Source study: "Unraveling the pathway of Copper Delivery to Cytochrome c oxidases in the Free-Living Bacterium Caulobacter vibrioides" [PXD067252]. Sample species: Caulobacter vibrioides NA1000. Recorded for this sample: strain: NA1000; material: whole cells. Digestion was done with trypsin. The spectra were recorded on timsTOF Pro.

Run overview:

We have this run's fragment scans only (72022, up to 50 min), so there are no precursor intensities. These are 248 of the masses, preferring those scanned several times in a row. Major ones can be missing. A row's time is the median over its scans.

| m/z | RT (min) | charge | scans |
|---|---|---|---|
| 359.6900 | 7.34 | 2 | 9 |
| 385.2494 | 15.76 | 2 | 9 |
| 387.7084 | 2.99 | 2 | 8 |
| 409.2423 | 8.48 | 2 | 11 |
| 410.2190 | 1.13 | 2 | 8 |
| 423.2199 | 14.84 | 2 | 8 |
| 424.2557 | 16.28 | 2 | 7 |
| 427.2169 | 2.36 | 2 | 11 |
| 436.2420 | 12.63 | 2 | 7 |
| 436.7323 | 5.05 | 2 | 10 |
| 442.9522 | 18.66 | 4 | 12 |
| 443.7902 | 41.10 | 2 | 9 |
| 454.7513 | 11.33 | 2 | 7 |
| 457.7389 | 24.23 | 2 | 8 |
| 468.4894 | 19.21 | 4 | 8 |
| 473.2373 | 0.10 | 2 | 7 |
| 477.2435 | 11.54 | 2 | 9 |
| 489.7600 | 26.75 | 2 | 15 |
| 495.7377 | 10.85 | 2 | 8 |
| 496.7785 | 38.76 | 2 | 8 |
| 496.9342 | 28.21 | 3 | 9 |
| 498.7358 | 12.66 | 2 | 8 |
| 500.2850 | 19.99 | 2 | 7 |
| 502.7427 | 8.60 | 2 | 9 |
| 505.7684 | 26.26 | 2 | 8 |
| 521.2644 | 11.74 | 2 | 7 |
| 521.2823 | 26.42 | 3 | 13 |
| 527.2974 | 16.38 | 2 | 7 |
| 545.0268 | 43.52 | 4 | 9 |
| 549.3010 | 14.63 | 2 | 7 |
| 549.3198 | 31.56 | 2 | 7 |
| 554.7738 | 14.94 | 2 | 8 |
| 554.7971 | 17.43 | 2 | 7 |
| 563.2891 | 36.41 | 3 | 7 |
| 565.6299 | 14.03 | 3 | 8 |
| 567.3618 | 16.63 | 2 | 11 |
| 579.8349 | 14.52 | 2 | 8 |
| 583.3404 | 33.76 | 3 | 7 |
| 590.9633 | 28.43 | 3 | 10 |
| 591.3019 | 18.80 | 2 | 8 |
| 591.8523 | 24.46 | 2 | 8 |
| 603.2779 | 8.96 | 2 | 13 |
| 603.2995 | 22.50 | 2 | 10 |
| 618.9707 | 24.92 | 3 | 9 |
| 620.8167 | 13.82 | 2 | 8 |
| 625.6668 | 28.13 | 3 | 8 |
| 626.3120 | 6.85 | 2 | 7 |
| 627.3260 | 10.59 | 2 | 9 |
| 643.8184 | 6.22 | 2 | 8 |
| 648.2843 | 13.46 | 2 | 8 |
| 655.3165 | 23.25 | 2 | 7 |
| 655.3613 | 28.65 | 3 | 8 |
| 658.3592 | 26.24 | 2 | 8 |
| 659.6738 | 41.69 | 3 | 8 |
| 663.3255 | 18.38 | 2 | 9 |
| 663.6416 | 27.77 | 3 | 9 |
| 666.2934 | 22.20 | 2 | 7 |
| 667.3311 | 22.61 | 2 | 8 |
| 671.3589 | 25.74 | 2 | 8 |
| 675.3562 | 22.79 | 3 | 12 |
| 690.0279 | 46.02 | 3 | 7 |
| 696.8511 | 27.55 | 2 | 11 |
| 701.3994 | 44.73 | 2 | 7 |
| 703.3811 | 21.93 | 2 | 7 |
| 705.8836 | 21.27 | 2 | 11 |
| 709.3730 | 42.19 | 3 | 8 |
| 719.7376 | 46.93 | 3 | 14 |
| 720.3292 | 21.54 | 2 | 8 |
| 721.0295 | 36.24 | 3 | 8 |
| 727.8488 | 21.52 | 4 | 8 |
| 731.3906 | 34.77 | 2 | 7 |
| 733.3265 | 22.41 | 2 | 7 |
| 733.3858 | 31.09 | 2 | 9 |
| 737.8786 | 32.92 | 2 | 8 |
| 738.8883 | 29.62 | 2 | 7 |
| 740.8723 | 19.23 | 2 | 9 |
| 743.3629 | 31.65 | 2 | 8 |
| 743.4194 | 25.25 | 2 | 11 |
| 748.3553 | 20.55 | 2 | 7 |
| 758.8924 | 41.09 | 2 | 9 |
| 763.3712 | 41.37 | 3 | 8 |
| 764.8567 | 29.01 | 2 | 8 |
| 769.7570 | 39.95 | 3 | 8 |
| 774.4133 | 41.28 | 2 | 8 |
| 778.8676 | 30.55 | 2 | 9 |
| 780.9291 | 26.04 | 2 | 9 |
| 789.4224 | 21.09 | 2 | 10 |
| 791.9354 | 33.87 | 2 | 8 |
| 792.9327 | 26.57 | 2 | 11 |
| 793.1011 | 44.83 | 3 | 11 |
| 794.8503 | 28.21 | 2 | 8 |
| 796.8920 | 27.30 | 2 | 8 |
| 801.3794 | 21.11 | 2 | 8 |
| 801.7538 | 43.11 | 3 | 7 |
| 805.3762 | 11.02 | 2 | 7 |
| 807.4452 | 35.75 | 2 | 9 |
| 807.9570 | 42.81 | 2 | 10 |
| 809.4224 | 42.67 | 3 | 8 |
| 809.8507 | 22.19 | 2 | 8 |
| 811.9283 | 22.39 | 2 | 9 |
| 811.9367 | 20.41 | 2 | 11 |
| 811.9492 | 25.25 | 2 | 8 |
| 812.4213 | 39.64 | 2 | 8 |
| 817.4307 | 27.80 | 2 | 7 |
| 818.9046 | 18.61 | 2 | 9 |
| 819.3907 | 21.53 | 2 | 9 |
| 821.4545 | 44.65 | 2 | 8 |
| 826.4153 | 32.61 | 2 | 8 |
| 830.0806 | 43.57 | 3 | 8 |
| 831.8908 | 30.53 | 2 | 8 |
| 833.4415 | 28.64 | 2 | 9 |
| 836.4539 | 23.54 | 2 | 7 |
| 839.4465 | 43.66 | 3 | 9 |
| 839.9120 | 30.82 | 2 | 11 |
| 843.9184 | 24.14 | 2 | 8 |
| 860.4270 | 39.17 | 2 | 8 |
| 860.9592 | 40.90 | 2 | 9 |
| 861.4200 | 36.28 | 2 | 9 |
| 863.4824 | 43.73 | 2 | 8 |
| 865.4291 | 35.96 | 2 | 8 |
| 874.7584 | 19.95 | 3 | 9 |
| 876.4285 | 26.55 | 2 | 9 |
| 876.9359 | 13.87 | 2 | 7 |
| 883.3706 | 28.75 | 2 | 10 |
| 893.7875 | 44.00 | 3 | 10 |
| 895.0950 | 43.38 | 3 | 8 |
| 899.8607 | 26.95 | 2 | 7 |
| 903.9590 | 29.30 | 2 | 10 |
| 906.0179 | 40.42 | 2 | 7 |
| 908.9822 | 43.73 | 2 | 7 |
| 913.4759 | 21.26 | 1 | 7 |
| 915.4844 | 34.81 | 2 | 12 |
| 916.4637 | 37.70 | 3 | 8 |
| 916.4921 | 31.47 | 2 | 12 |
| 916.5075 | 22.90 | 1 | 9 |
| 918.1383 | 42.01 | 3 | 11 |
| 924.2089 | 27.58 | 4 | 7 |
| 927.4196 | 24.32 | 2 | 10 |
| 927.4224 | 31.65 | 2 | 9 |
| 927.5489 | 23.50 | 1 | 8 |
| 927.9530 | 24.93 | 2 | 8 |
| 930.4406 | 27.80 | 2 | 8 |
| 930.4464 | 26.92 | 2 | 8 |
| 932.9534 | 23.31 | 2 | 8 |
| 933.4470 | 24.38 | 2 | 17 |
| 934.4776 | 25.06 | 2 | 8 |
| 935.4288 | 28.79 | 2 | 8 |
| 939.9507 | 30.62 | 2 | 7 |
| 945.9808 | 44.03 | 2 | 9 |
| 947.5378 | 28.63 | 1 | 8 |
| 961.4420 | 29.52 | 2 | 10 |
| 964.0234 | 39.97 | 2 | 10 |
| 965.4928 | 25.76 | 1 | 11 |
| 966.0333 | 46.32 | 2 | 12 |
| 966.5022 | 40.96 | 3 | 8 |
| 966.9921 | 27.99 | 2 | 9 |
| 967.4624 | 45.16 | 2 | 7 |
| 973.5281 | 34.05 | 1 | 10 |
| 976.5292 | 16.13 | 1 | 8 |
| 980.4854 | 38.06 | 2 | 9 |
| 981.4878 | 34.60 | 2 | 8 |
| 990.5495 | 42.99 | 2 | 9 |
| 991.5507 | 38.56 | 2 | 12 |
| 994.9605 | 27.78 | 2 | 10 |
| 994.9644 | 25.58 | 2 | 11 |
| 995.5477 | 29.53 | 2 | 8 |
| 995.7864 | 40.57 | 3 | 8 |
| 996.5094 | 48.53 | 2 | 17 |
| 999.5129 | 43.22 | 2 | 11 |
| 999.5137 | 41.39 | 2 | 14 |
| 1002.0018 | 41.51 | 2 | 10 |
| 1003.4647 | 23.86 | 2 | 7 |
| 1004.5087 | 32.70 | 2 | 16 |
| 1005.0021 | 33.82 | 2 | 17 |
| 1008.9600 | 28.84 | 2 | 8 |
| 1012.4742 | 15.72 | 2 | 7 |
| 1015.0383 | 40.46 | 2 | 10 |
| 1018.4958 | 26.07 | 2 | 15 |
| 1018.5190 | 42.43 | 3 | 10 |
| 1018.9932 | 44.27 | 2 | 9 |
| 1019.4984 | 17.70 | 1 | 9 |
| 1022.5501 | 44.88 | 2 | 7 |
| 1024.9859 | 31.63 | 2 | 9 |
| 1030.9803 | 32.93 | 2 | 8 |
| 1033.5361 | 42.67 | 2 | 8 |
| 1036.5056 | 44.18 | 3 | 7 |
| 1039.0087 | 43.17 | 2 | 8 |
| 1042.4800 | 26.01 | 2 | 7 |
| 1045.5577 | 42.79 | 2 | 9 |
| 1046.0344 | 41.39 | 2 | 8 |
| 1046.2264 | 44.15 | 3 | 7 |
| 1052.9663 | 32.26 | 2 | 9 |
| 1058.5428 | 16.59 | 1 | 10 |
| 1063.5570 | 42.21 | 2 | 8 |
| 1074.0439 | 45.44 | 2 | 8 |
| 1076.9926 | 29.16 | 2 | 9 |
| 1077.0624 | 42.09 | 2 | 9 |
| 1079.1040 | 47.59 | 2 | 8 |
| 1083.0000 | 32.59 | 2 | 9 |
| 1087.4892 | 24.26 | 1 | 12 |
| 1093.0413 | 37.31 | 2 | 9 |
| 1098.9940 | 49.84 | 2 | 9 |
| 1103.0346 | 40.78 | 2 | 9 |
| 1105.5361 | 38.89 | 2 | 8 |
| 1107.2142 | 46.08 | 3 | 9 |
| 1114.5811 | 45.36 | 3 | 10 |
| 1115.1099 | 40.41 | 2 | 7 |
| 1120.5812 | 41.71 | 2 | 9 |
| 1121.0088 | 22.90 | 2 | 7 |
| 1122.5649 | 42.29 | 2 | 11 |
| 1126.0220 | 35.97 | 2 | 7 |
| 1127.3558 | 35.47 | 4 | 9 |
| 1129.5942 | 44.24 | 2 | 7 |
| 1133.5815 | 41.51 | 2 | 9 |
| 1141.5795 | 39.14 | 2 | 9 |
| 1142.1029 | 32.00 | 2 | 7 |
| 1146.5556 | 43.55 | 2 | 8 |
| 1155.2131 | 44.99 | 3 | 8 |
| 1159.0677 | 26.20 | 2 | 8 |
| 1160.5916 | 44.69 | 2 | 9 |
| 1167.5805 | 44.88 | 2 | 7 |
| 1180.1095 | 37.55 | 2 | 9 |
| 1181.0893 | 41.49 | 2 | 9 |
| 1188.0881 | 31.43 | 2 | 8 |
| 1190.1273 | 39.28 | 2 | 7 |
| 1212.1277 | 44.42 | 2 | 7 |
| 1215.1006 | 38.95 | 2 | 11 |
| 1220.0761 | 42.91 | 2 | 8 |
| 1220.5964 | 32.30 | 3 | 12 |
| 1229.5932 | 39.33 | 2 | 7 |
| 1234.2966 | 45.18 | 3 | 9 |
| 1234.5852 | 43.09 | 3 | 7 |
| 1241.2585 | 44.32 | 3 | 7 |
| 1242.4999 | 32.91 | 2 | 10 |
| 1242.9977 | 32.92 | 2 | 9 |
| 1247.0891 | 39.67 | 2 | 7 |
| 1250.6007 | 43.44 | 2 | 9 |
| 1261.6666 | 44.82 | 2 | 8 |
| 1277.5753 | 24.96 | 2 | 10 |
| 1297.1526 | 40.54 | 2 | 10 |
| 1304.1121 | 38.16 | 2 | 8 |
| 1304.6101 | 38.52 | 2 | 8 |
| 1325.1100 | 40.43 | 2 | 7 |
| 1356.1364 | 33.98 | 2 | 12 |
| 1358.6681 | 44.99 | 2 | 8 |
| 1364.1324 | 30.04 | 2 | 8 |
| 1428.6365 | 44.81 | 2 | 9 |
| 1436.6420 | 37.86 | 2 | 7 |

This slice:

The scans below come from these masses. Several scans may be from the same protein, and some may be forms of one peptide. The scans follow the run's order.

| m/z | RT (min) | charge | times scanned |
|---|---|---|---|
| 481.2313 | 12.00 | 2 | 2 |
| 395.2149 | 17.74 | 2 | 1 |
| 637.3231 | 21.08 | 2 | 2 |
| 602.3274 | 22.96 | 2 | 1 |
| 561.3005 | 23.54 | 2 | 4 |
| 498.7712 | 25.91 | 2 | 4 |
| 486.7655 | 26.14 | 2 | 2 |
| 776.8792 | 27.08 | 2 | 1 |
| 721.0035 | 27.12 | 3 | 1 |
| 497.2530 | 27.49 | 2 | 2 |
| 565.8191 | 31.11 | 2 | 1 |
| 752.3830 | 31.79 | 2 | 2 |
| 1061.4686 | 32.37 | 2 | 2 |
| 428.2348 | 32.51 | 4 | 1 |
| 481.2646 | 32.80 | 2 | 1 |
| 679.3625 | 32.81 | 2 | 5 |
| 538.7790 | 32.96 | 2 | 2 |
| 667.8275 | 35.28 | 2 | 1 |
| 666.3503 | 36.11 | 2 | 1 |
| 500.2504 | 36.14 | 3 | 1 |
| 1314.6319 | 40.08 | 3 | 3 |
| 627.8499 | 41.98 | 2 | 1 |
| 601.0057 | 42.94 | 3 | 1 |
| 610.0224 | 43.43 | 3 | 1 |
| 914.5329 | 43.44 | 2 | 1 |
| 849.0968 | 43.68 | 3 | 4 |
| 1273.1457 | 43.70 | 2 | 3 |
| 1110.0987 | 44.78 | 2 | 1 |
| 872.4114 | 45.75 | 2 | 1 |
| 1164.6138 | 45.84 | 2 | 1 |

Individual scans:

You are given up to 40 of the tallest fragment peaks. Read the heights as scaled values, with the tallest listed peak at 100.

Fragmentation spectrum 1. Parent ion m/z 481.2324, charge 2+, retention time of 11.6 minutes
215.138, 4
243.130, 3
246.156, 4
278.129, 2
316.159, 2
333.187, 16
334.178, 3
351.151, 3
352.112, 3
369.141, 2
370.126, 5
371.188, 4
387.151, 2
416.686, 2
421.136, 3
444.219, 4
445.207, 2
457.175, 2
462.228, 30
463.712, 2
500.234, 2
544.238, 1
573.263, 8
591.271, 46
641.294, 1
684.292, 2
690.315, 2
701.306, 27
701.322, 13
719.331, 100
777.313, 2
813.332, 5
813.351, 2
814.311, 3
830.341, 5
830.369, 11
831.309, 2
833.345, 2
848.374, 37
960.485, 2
Putative IDs:
- LEQEESAR, probability 99%
Peak assignments: 215.138 -> a2+, 243.130 -> b2+, 246.156 -> y2+, 316.159 -> y3-NH3+, 333.187 -> y3+, 369.141 -> int EQE-H2O, 371.188 -> b3+, 387.151 -> int EQE, 444.219 -> y4-H2O+, 445.207 -> y4-NH3+, 462.228 -> y4+, 500.234 -> b4+, 573.263 -> y5-H2O+, 591.271 -> y5+, 701.322 -> y6-H2O+, 719.331 -> y6+, 830.369 -> y7-H2O+, 848.374 -> y7+

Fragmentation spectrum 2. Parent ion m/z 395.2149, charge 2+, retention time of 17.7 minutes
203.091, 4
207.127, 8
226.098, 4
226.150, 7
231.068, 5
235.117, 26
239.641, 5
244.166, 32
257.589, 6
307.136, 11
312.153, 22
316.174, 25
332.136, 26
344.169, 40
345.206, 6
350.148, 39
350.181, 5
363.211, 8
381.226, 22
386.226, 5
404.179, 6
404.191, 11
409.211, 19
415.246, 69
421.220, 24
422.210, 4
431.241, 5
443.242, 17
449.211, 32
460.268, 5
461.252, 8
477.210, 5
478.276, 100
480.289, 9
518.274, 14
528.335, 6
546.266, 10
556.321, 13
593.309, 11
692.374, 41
Putative IDs:
- PVDPHPK, probability 98%
Peak assignments: 239.641 -> y4++, 244.166 -> y2+, 312.153 -> b3+, 350.148 -> int DPH, 363.211 -> y3-H2O+, 381.226 -> y3+, 409.211 -> b4+, 449.211 -> int VDPH, 460.268 -> y4-H2O+, 461.252 -> y4-NH3+, 478.276 -> y4+, 518.274 -> a5+, 546.266 -> b5+, 593.309 -> y5+, 692.374 -> y6+

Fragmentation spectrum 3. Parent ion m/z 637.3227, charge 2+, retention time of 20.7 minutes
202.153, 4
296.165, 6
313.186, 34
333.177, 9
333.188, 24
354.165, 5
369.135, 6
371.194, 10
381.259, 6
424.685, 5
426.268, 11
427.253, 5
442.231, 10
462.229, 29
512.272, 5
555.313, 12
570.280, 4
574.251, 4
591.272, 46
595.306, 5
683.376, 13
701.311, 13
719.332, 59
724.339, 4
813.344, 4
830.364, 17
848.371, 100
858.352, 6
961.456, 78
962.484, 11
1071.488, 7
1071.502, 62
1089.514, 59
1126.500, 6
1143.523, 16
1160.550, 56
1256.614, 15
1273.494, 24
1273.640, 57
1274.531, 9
Compared with scan 1, this peptide measures about 312.18 Da heavier. Shared peaks include scan 1's y3+, y4+, y5+, y6+ and y7+. Moved by the same mass: scan 1's b2+ to 555.313 (b5+ here), b3+ to 683.376 (b6+ here).
Putative IDs:
- IAQLEQEESAR, probability 99%
Peak assignments: 313.186 -> b3+, 333.188 -> y3+, 371.194 -> int QLE, 424.685 -> y7++, 426.268 -> b4+, 442.231 -> int AQLE, 462.229 -> y4+, 555.313 -> b5+, 574.251 -> y5-NH3+, 591.272 -> y5+, 683.376 -> b6+, 719.332 -> y6+, 830.364 -> y7-H2O+, 848.371 -> y7+, 961.456 -> y8+, 1071.502 -> y9-H2O+, 1089.514 -> y9+, 1143.523 -> y10-NH3+, 1160.550 -> y10+, 1273.640 -> parent+

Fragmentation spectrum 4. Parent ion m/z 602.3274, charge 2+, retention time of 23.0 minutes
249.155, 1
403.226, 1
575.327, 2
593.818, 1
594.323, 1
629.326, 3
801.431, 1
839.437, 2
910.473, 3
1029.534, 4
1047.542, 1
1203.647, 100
Putative IDs:
- YLAARPELDR, probability 90%
Peak assignments: 403.226 -> y3+, 575.327 -> b5+, 593.818 -> parent-NH3++, 594.323 -> parent-NH3++ isotope, 629.326 -> y5+, 801.431 -> b7+, 839.437 -> y7-NH3+, 910.473 -> y8-NH3+, 1029.534 -> b9+, 1203.647 -> parent+

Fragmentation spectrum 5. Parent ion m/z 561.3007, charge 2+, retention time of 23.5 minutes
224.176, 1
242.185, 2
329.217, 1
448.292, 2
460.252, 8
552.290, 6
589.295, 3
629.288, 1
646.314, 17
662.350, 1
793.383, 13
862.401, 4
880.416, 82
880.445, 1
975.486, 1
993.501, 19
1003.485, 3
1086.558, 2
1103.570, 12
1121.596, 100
Putative IDs:
- KISFGEGVER, probability 99%
Peak assignments: 224.176 -> b2-H2O+, 242.185 -> b2+, 329.217 -> b3+, 460.252 -> y4+, 552.290 -> parent-H2O++, 589.295 -> y5+, 629.288 -> y6-NH3+, 646.314 -> y6+, 662.350 -> b6+, 793.383 -> y7+, 862.401 -> y8-H2O+, 880.416 -> y8+, 975.486 -> y9-H2O+, 993.501 -> y9+, 1121.596 -> parent+

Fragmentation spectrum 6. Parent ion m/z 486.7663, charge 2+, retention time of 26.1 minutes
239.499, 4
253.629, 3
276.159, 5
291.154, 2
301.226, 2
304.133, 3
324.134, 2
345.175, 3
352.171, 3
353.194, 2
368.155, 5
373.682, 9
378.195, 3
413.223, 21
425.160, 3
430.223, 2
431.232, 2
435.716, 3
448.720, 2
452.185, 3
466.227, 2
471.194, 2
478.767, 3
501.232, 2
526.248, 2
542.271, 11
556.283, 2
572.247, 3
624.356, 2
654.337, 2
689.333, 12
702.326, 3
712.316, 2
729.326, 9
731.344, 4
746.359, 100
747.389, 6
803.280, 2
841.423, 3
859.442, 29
Putative IDs:
- LLGFEHTR, probability 99%
Peak assignments: 345.175 -> y5++, 368.155 -> int EHT, 373.682 -> y6++, 413.223 -> y3+, 430.223 -> y7++, 542.271 -> y4+, 689.333 -> y5+, 729.326 -> y6-NH3+, 746.359 -> y6+, 841.423 -> y7-H2O+, 859.442 -> y7+

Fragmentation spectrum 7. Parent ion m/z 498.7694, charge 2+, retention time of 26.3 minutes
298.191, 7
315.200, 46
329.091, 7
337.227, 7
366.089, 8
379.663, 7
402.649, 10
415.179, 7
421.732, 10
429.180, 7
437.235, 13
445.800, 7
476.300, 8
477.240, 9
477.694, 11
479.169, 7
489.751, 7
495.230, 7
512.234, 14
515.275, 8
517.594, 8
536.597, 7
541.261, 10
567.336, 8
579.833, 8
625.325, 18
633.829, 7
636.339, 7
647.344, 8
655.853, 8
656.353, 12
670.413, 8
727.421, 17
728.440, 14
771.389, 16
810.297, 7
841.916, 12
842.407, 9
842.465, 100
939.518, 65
Putative IDs: no confident match

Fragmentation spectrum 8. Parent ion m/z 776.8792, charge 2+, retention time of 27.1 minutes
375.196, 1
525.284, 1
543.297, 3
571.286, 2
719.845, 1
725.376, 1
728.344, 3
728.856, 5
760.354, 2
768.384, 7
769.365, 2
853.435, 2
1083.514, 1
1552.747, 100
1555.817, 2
Putative IDs:
- PPYNVEQAEHGGVR, probability 90%
Peak assignments: 525.284 -> y5+, 571.286 -> b5+, 719.845 -> y13-NH3++, 725.376 -> y7+, 728.344 -> y13++, 853.435 -> y8+, 1552.747 -> parent+

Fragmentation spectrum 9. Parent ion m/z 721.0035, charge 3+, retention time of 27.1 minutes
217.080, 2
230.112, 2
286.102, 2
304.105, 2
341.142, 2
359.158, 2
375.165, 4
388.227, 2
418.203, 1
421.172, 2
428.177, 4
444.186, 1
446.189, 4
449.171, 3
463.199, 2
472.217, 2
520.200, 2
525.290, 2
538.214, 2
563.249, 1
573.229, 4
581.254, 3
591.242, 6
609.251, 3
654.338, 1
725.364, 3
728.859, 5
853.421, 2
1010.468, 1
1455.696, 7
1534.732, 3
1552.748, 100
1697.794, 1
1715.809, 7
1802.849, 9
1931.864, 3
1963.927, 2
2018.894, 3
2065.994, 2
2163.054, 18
Relative to scan 8, this peptide measures about 608.24 Da heavier. The peaks in common include that scan's y5+, y7+ and y8+.
Putative IDs:
- AASESYPPYNVEQAEHGGVR, probability 99%
Peak assignments: 217.080 -> int SE, 230.112 -> b3+, 341.142 -> b4-H2O+, 359.158 -> b4+, 375.165 -> int PYN, 388.227 -> y4+, 428.177 -> b5-H2O+, 446.189 -> b5+, 472.217 -> int PPYN, 525.290 -> y5+, 581.254 -> a6+, 591.242 -> b6-H2O+, 609.251 -> b6+, 654.338 -> y6+, 725.364 -> y7+, 853.421 -> y8+, 1455.696 -> y13+, 1534.732 -> y14-H2O+, 1552.748 -> y14+, 1697.794 -> y15-H2O+, 1715.809 -> y15+, 1802.849 -> y16+, 1931.864 -> y17+, 2018.894 -> y18+

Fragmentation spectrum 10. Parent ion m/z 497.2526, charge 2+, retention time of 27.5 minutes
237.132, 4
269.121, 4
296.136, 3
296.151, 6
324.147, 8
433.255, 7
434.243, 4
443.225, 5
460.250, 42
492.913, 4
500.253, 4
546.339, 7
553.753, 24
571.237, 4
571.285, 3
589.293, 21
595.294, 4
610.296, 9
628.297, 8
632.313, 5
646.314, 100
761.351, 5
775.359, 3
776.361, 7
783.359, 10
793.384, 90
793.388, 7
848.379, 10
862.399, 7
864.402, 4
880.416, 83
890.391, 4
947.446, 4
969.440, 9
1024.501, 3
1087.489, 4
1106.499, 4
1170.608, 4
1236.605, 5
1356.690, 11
Compared with scan 5, the neutral mass is about 128.10 Da lighter. Recurring here: that scan's y4+, y5+, y6+, y7+ and y8+.
Putative IDs:
- ISFGEGVER, probability 99%
Peak assignments: 443.225 -> y4-NH3+, 460.250 -> y4+, 571.285 -> y5-H2O+, 589.293 -> y5+, 646.314 -> y6+, 776.361 -> y7-NH3+, 793.384 -> y7+, 862.399 -> y8-H2O+, 880.416 -> y8+

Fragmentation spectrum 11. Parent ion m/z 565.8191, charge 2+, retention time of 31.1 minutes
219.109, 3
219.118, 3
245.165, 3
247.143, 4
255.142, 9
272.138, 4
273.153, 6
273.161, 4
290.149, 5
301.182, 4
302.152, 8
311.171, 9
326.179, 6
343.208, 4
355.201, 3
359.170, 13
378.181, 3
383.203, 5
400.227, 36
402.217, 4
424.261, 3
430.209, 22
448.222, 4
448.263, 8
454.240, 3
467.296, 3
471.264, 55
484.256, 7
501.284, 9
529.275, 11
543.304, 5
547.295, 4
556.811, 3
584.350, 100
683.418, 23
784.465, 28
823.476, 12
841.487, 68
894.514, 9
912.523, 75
Putative IDs:
- AFAGTVIAGAPR, probability 99%
Peak assignments: 255.142 -> y2-NH3+, 272.138 -> b3-H2O+, 290.149 -> b3+, 326.179 -> y3-NH3+, 343.208 -> y3+, 383.203 -> y4-NH3+, 400.227 -> y4+, 430.209 -> b5-H2O+, 448.222 -> b5+, 454.240 -> y5-NH3+, 471.264 -> y5+, 529.275 -> b6-H2O+, 556.811 -> parent-H2O++, 584.350 -> y6+, 683.418 -> y7+, 784.465 -> y8+, 823.476 -> y9-H2O+, 841.487 -> y9+, 894.514 -> y10-H2O+, 912.523 -> y10+

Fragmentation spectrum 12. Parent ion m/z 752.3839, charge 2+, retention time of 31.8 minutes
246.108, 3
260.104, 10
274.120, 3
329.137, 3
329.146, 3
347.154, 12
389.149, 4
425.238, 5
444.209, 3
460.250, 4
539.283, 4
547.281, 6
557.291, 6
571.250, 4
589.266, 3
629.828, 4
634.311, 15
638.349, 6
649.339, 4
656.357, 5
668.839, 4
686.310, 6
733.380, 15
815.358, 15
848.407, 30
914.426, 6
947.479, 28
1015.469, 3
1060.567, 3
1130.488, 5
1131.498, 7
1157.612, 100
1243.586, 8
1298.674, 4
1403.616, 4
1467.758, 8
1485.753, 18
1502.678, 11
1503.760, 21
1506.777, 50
Putative IDs:
- TSGTPLVDVSSGVER, probability 99%
Peak assignments: 246.108 -> b3+, 329.146 -> b4-H2O+, 347.154 -> b4+, 425.238 -> int PLVD, 444.209 -> b5+, 460.250 -> y4+, 539.283 -> b6-H2O+, 547.281 -> y5+, 557.291 -> b6+, 629.828 -> y12++, 634.311 -> y6+, 638.349 -> b7-H2O+, 649.339 -> y13-H2O++, 656.357 -> b7+, 733.380 -> y7+, 848.407 -> y8+, 947.479 -> y9+, 1060.567 -> y10+, 1157.612 -> y11+, 1503.760 -> parent+
Probably co-isolated: VC(+57.02)IDTVESGYMTK [z=2] - 260.104 -> b2+, 589.266 -> b5+, 815.358 -> y7+, 914.426 -> y8+, 1015.469 -> y9+, 1243.586 -> y11+, 1403.616 -> y12+

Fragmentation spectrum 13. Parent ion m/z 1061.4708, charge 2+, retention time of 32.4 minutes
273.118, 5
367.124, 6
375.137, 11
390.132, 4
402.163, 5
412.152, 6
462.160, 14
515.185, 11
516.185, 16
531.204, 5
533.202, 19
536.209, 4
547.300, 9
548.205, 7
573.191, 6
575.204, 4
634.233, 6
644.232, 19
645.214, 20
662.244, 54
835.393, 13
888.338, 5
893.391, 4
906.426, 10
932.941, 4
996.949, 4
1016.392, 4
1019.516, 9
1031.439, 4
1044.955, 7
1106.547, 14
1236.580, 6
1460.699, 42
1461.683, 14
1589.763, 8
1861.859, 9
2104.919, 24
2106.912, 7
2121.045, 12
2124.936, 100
Putative IDs:
- MENSAEPEQSLAC(+57.02)QC(+57.02)LVR, probability 99%
Peak assignments: 273.118 -> int NSA, 375.137 -> b3+, 402.163 -> int ENSA, 462.160 -> b4+, 515.185 -> b5-H2O+, 516.185 -> b5-NH3+, 533.202 -> b5+, 547.300 -> y4+, 644.232 -> b6-H2O+, 645.214 -> b6-NH3+, 662.244 -> b6+, 835.393 -> y6+, 888.338 -> b8+, 906.426 -> y7+, 1016.392 -> b9+, 1019.516 -> y8+, 1106.547 -> y9+, 1460.699 -> y12+, 1589.763 -> y13+, 1861.859 -> y16+

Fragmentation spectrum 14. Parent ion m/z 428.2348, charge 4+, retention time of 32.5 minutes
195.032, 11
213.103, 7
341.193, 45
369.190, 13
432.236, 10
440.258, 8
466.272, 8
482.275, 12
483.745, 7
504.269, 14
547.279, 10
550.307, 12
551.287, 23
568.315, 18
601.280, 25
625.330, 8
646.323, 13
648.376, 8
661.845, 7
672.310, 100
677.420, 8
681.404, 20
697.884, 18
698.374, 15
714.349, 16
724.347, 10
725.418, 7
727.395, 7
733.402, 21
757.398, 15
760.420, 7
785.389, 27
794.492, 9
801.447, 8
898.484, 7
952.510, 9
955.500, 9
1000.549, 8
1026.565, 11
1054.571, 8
Putative IDs:
- LMATMRPDLIQVHGK, probability 99%
Peak assignments: 341.193 -> y3+, 369.190 -> int RPD, 440.258 -> y4+, 482.275 -> int RPDL, 551.287 -> y5-NH3+, 568.315 -> y5+, 681.404 -> y6+, 697.884 -> y12++, 733.402 -> y13++, 794.492 -> y7+

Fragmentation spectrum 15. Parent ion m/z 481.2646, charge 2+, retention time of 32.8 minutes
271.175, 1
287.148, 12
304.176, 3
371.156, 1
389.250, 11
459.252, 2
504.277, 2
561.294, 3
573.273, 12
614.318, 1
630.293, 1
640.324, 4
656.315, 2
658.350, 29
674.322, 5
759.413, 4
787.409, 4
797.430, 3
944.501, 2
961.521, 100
Putative IDs:
- FRPGDTLR, probability 99%
Peak assignments: 271.175 -> y2-NH3+, 304.176 -> b2+, 371.156 -> int PGDT, 389.250 -> y3+, 504.277 -> y4+, 561.294 -> y5+, 573.273 -> b5+, 656.315 -> b6-H2O+, 658.350 -> y6+, 674.322 -> b6+, 759.413 -> a7+, 787.409 -> b7+, 797.430 -> y7-NH3+, 961.521 -> parent+

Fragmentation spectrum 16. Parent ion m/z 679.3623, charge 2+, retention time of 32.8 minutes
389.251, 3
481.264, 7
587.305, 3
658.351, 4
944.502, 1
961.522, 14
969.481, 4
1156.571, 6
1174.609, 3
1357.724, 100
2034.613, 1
Relative to scan 15, the neutral mass is about 396.20 Da heavier. Recurring here: scan 15's y3+ and y6+. Shifted by that mass: that scan's b5+ to 969.481 (b9+ here).
Putative IDs:
- AIPDFRPGDTLR, probability 90%
Peak assignments: 389.251 -> y3+, 481.264 -> y8++, 587.305 -> y10++, 658.351 -> y6+, 944.502 -> y8-NH3+, 961.522 -> y8+, 969.481 -> b9+, 1156.571 -> y10-NH3+, 1357.724 -> parent+

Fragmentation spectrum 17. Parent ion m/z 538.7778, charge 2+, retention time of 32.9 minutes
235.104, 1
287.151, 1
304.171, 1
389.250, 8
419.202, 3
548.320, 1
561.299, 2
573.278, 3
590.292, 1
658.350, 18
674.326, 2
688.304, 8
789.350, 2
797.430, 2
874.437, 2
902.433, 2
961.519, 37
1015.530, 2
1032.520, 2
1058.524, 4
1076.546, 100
Compared with scan 15, this peptide measures about 115.03 Da heavier. Shared peaks include that scan's y3+, y5+ and y6+. Shifted by that mass: scan 15's b2+ to 419.202 (b3+ here), b5+ to 688.304 (b6+ here), b6+ to 789.350 (b7+ here), b7+ to 902.433 (b8+ here).
Putative IDs:
- DFRPGDTLR, probability 99%
Peak assignments: 235.104 -> a2+, 389.250 -> y3+, 419.202 -> b3+, 561.299 -> y5+, 573.278 -> b5+, 658.350 -> y6+, 688.304 -> b6+, 789.350 -> b7+, 797.430 -> y7-NH3+, 874.437 -> a8+, 902.433 -> b8+, 961.519 -> y8+, 1076.546 -> parent+

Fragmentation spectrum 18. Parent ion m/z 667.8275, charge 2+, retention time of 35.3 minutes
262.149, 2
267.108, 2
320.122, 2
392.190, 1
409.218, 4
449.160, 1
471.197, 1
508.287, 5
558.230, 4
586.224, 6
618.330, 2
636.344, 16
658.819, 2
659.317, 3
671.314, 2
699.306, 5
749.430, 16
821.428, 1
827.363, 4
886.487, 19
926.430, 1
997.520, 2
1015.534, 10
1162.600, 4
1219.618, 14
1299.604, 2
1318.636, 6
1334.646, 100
Putative IDs:
- DGFEHLQVFSR, probability 99%
Peak assignments: 262.149 -> y2+, 267.108 -> int EH, 320.122 -> b3+, 392.190 -> y3-NH3+, 409.218 -> y3+, 449.160 -> b4+, 471.197 -> int GFEH, 508.287 -> y4+, 558.230 -> a5+, 586.224 -> b5+, 618.330 -> y5-H2O+, 636.344 -> y5+, 658.819 -> parent-H2O++, 659.317 -> parent-NH3++, 671.314 -> a6+, 699.306 -> b6+, 749.430 -> y6+, 827.363 -> b7+, 886.487 -> y7+, 926.430 -> b8+, 997.520 -> y8-H2O+, 1015.534 -> y8+, 1162.600 -> y9+, 1219.618 -> y10+, 1334.646 -> parent+

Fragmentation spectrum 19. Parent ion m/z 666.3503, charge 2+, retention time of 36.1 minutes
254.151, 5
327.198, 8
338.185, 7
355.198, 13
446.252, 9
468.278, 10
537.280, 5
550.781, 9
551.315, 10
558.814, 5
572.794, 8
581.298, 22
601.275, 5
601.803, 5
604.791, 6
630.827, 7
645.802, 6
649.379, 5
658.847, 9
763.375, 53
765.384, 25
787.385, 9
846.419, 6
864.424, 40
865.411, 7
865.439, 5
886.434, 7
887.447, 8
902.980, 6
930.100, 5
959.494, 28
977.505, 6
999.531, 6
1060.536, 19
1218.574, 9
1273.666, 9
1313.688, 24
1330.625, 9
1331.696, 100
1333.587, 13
Putative IDs:
- GLTT(-18.01)ITPESFAGR, probability 80%
- anything else, probability 20%
Peak assignments: 254.151 -> b3-H2O+, 355.198 -> b4+, 468.278 -> b5+, 537.280 -> y5+, 551.315 -> b6-H2O+, 572.794 -> y11-NH3++, 581.298 -> y11++, 763.375 -> y7+, 846.419 -> y8-H2O+, 864.424 -> y8+, 959.494 -> y9-H2O+, 977.505 -> y9+, 1060.536 -> y10+, 1331.696 -> parent+

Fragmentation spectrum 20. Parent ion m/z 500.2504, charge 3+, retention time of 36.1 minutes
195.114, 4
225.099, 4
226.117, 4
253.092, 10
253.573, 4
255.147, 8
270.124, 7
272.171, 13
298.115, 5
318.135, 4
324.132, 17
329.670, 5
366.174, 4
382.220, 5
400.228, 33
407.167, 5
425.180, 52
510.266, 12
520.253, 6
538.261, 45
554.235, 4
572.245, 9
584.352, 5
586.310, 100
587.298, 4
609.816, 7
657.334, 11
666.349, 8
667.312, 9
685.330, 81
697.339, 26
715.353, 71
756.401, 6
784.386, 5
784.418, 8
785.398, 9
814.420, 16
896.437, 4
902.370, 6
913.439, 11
Putative IDs:
- TAHDIFVEWQPR, probability 99%
Peak assignments: 225.099 -> int HD-CO, 226.117 -> int QP, 253.092 -> int HD, 255.147 -> y2-NH3+, 272.171 -> y2+, 324.132 -> int AHD, 366.174 -> int HDI, 382.220 -> y3-H2O+, 400.228 -> y3+, 407.167 -> b4-H2O+, 425.180 -> b4+, 510.266 -> a5+, 520.253 -> b5-H2O+, 538.261 -> b5+, 586.310 -> y4+, 657.334 -> a6+, 667.312 -> b6-H2O+, 685.330 -> b6+, 697.339 -> y5-H2O+, 715.353 -> y5+, 814.420 -> y6+, 913.439 -> b8+

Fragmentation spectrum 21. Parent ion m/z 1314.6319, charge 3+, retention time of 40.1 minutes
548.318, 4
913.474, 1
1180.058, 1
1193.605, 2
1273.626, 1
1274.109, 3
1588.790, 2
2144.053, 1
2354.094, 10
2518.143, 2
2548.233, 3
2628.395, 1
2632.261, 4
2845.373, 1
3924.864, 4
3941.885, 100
Putative IDs:
- TVIDVNRDPSGASLYPGQATTELC(+57.02)PTTTFDGEPLYR, probability 60%
- anything else, probability 40%
Peak assignments: 548.318 -> y4+, 913.474 -> b8+, 1193.605 -> b23++, 1273.626 -> b24++, 1588.790 -> b15+, 2144.053 -> b21+, 2354.094 -> y21+, 2845.373 -> b27+, 3941.885 -> parent+

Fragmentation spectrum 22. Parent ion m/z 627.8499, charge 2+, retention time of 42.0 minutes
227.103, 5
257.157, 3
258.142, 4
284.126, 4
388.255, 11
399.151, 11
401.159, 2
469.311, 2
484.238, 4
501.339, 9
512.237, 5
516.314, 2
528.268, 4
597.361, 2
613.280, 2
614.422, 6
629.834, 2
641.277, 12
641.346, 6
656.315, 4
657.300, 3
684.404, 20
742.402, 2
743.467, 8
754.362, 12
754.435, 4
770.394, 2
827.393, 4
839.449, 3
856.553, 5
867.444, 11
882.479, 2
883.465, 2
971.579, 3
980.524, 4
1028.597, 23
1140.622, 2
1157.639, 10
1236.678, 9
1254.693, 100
Putative IDs:
- PEGDLEILLQK, probability 99%
Peak assignments: 227.103 -> b2+, 258.142 -> y2-NH3+, 284.126 -> b3+, 388.255 -> y3+, 399.151 -> b4+, 484.238 -> a5+, 501.339 -> y4+, 512.237 -> b5+, 613.280 -> a6+, 614.422 -> y5+, 641.277 -> b6+, 743.467 -> y6+, 754.362 -> b7+, 839.449 -> a8+, 856.553 -> y7+, 867.444 -> b8+, 971.579 -> y8+, 980.524 -> b9+, 1028.597 -> y9+, 1140.622 -> y10-NH3+, 1157.639 -> y10+, 1254.693 -> parent+

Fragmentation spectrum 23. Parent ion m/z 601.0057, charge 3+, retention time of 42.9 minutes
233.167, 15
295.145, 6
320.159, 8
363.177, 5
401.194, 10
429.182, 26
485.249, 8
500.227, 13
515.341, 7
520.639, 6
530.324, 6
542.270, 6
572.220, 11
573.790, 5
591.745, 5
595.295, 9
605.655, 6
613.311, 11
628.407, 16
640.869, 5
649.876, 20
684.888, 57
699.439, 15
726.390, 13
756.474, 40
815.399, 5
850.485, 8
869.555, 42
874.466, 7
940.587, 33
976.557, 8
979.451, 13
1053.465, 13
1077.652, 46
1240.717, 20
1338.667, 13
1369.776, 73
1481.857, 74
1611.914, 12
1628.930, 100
Putative IDs:
- TAFLAGYHALGALNIIR, probability 99%
Peak assignments: 320.159 -> b3+, 485.249 -> int YHAL, 628.407 -> y5+, 640.869 -> y12-NH3++, 684.888 -> y13++, 699.439 -> y6+, 756.474 -> y7+, 850.485 -> y16++, 869.555 -> y8+, 940.587 -> y9+, 1077.652 -> y10+, 1240.717 -> y11+, 1481.857 -> y14+, 1611.914 -> y15-NH3+, 1628.930 -> y15+

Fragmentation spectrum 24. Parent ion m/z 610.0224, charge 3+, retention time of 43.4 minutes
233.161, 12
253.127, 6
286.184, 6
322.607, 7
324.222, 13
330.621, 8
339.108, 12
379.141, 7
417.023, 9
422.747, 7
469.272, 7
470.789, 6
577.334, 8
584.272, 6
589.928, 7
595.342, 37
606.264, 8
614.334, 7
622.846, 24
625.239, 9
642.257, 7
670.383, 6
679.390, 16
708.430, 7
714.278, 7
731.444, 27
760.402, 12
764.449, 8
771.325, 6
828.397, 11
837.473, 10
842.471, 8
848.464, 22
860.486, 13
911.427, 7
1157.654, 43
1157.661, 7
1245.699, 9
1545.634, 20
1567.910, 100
Putative IDs:
- LFPLLSPSIESIEVKR, probability 90%
Peak assignments: 614.334 -> y11-NH3++, 622.846 -> y11++, 670.383 -> y12-H2O++, 679.390 -> y12++, 731.444 -> y6+, 842.471 -> y7-H2O+, 860.486 -> y7+, 1157.654 -> y10+, 1567.910 -> y14+

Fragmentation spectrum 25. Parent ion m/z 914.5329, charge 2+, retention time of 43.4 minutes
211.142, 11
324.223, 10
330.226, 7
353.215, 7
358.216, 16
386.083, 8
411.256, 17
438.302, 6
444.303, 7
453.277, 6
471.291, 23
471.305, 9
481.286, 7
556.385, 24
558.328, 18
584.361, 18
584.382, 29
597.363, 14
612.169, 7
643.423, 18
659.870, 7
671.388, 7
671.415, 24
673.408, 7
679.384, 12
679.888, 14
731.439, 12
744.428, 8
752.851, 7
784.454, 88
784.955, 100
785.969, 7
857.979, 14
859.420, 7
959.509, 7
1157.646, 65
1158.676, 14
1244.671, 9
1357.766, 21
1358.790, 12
The same neutral mass as scan 24, at another charge and at about the same time. Recurring here: that scan's y6+, y10+ and y12++.
Putative IDs:
- LFPLLSPSIESIEVKR, probability 90%
Peak assignments: 211.142 -> int PL, 358.216 -> b3+, 411.256 -> int PLLS, 453.277 -> b4-H2O+, 471.291 -> b4+, 556.385 -> a5+, 584.382 -> b5+, 671.415 -> b6+, 679.384 -> y12++, 679.888 -> y12++ isotope, 731.439 -> y6+, 784.454 -> y14++, 784.955 -> y14++ isotope, 857.979 -> y15++, 1157.646 -> y10+, 1244.671 -> y11+, 1357.766 -> y12+

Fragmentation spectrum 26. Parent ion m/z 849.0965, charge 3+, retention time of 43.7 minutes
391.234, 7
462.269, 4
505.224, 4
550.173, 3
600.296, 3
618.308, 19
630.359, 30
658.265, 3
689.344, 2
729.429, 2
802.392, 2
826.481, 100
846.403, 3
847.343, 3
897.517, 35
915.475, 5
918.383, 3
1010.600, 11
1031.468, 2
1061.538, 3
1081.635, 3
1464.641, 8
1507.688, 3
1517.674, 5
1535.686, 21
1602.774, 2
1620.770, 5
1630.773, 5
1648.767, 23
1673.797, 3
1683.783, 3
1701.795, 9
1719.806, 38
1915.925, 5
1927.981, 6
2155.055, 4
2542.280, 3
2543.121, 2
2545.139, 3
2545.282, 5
Putative IDs:
- SSSDKIPSLFGDDDALAPVPAAPFK, probability 99%
Peak assignments: 391.234 -> y3+, 462.269 -> y4+, 505.224 -> b5+, 600.296 -> b6-H2O+, 618.308 -> b6+, 630.359 -> y6+, 729.429 -> y7+, 802.392 -> b8+, 826.481 -> y8+, 897.517 -> y9+, 915.475 -> b9+, 1010.600 -> y10+, 1081.635 -> y11+, 1464.641 -> b14+, 1507.688 -> a15+, 1517.674 -> b15-H2O+, 1535.686 -> b15+, 1620.770 -> a16+, 1648.767 -> b16+, 1701.795 -> b17-H2O+, 1719.806 -> b17+, 1915.925 -> b19+, 1927.981 -> y19+, 2155.055 -> b22+, 2545.282 -> parent+

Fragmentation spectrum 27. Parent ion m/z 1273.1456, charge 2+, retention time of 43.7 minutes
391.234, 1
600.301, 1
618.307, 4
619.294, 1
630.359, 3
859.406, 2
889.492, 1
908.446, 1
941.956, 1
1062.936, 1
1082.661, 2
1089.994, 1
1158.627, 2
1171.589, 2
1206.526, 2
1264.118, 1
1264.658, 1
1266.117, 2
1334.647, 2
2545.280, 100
The same neutral mass as scan 26, at another charge and at about the same time. Recurring here: that scan's b6+, y3+ and y6+.
Putative IDs:
- SSSDKIPSLFGDDDALAPVPAAPFK, probability 60%
- anything else, probability 40%
Peak assignments: 391.234 -> y3+, 600.301 -> b6-H2O+, 618.307 -> b6+, 630.359 -> y6+, 1264.118 -> parent-H2O++, 2545.280 -> parent+

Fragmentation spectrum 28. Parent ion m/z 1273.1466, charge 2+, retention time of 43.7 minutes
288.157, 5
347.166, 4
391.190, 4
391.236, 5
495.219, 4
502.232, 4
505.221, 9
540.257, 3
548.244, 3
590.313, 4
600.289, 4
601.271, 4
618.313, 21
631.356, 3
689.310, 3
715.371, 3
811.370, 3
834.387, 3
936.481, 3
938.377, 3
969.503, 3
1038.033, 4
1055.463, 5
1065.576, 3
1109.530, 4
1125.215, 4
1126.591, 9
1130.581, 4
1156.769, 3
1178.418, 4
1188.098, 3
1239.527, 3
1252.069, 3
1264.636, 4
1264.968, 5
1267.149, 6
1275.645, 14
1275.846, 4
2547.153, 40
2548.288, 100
The same neutral mass as scan 26, at another charge and at about the same time. Recurring here: scan 26's b5+, b6+ and y3+.
Putative IDs:
- SSSDKIPSLFGDDDALAPVPAAPFK, probability 60%
- anything else, probability 40%
Peak assignments: 391.236 -> y3+, 505.221 -> b5+, 590.313 -> y12-NH3++, 600.289 -> b6-H2O+, 601.271 -> b6-NH3+, 618.313 -> b6+, 715.371 -> b7+, 1264.636 -> parent-NH3++

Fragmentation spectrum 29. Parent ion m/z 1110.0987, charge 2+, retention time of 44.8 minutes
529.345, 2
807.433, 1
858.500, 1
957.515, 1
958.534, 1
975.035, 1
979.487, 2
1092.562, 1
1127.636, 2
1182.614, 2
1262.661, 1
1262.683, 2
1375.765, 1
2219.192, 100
Putative IDs:
- TGLSKDELIAVIGDYDGIAIR, probability 90%
Peak assignments: 529.345 -> y5+, 807.433 -> y7+, 957.515 -> b9+, 979.487 -> y9+, 1092.562 -> y10+, 1127.636 -> b11+, 1262.683 -> y12+, 1375.765 -> y13+, 2219.192 -> parent+

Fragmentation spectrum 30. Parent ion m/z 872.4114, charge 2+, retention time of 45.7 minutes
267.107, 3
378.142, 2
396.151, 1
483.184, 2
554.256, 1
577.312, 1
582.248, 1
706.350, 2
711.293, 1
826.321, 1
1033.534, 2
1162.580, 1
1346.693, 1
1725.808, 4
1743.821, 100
Putative IDs:
- HEESVEDLVETLMGR, probability 90%
Peak assignments: 267.107 -> b2+, 378.142 -> b3-H2O+, 396.151 -> b3+, 483.184 -> b4+, 554.256 -> a5+, 577.312 -> y5+, 582.248 -> b5+, 706.350 -> y6+, 711.293 -> b6+, 826.321 -> b7+, 1033.534 -> y9+, 1162.580 -> y10+, 1743.821 -> parent+

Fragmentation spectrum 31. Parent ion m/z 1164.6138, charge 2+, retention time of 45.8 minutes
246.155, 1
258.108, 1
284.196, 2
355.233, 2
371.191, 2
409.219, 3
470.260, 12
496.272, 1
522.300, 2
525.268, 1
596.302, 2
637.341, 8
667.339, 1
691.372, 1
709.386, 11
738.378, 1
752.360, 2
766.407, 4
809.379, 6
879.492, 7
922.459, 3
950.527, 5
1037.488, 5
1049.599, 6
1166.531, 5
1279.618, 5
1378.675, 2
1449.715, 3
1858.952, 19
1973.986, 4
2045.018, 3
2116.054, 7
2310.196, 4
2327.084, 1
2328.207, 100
Putative IDs:
- VLAADPAAGLAVLEDLGDDLYAR, probability 99%
Peak assignments: 246.155 -> y2+, 258.108 -> int AAD, 284.196 -> b3+, 355.233 -> b4+, 371.191 -> int LAAD, 409.219 -> y3+, 470.260 -> b5+, 522.300 -> y4+, 691.372 -> b8-H2O+, 709.386 -> b8+, 752.360 -> y6+, 766.407 -> b9+, 809.379 -> y7+, 879.492 -> b10+, 922.459 -> y8+, 950.527 -> b11+, 1037.488 -> y9+, 1049.599 -> b12+, 1166.531 -> y10+, 1279.618 -> y11+, 1378.675 -> y12+, 1449.715 -> y13+, 1858.952 -> y18+, 1973.986 -> y19+, 2045.018 -> y20+, 2116.054 -> y21+, 2328.207 -> parent+

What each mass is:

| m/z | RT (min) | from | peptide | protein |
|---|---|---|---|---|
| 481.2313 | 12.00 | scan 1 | LEQEESAR | rplS |
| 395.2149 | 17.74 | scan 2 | PVDPHPK | parE |
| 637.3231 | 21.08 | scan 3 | IAQLEQEESAR | rplS |
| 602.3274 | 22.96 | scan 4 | YLAARPELDR | amgK |
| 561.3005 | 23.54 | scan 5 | KISFGEGVER | rplS |
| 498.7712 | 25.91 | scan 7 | unlabelled | - |
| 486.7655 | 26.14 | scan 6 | LLGFEHTR | Small heat shock protein (A0A0H3CE27) |
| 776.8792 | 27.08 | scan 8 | PPYNVEQAEHGGVR | Small heat shock protein (A0A0H3CE27) |
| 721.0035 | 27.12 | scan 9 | AASESYPPYNVEQAEHGGVR | Small heat shock protein (A0A0H3CE27) |
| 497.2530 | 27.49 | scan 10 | ISFGEGVER | rplS |
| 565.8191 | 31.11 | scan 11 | AFAGTVIAGAPR | D-3-phosphoglycerate dehydrogenase (A0A0H3CCT7) |
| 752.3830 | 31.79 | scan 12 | TSGTPLVDVSSGVER | trpF |
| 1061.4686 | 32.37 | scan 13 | MENSAEPEQSLAC(+57.02)QC(+57.02)LVR | LGB of Bos taurus, a contaminant |
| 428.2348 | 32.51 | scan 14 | LMATMRPDLIQVHGK | trpF |
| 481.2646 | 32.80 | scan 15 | FRPGDTLR | rplS |
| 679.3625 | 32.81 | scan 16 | AIPDFRPGDTLR | rplS |
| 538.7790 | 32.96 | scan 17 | DFRPGDTLR | rplS |
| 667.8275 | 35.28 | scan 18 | DGFEHLQVFSR | parE |
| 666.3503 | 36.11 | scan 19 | GLTT(-18.01)ITPESFAGR (uncertain) | parE, if the peptide is right |
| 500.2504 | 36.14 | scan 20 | TAHDIFVEWQPR | amgK |
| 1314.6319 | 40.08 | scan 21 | TVIDVNRDPSGASLYPGQATTELC(+57.02)PTTTFDGEPLYR (uncertain) | N-formylglutamate deformylase (A0A0H3C694), if the peptide is right |
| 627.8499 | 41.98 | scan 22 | PEGDLEILLQK | LGB of Bos taurus, a contaminant |
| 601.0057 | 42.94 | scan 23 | TAFLAGYHALGALNIIR | amgK |
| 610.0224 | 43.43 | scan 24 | LFPLLSPSIESIEVKR | rplS |
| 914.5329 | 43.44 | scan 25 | LFPLLSPSIESIEVKR | rplS |
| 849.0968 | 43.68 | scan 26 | SSSDKIPSLFGDDDALAPVPAAPFK | parE |
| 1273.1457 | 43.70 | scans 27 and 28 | SSSDKIPSLFGDDDALAPVPAAPFK (uncertain) | parE, if the peptide is right |
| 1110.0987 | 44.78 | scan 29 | TGLSKDELIAVIGDYDGIAIR | D-3-phosphoglycerate dehydrogenase (A0A0H3CCT7) |
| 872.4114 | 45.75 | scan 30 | HEESVEDLVETLMGR | parE |
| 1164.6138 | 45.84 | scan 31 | VLAADPAAGLAVLEDLGDDLYAR | amgK |

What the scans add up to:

- Scans 1, 3, 5, 10, 15, 16, 17, 24 and 25: 8 peptides of Large ribosomal subunit protein bL19 (rplS, P58167). These scans cover residues 6-16, 22-33 and 69-94 of its 131 residues.
- Scans 2, 18, 26 and 30: 4 peptides of DNA topoisomerase 4 subunit B (parE, O54479). These scans cover residues 2-26, 128-134, 187-197 and 659-673 of its 695 residues. Scans 19, 27 and 28 may belong here too.
- Scans 4, 20, 23 and 31: 4 peptides of N-acetylmuramate/N-acetylglucosamine kinase (amgK, Q9A2M2). These scans cover residues 106-128, 178-189 and 283-309 of its 363 residues.
- Scans 6, 8 and 9: 3 peptides of Small heat shock protein (CCNA_03706, A0A0H3CE27). These scans cover residues 12-19 and 28-47 of its 142 residues.
- Scans 11 and 29: 2 peptides of D-3-phosphoglycerate dehydrogenase (CCNA_03322, A0A0H3CCT7). These scans cover residues 31-51 and 426-437 of its 526 residues.
- Scans 12 and 14: 2 peptides of N-(5'-phosphoribosyl)anthranilate isomerase (trpF, P12289). These scans cover residues 76-90 and 183-197 of its 219 residues.
- Scans 13 and 22: 2 peptides of Beta-lactoglobulin (LGB, P02754, Bos taurus), a common contaminant. These scans cover residues 66-76 and 123-140 of its 178 residues.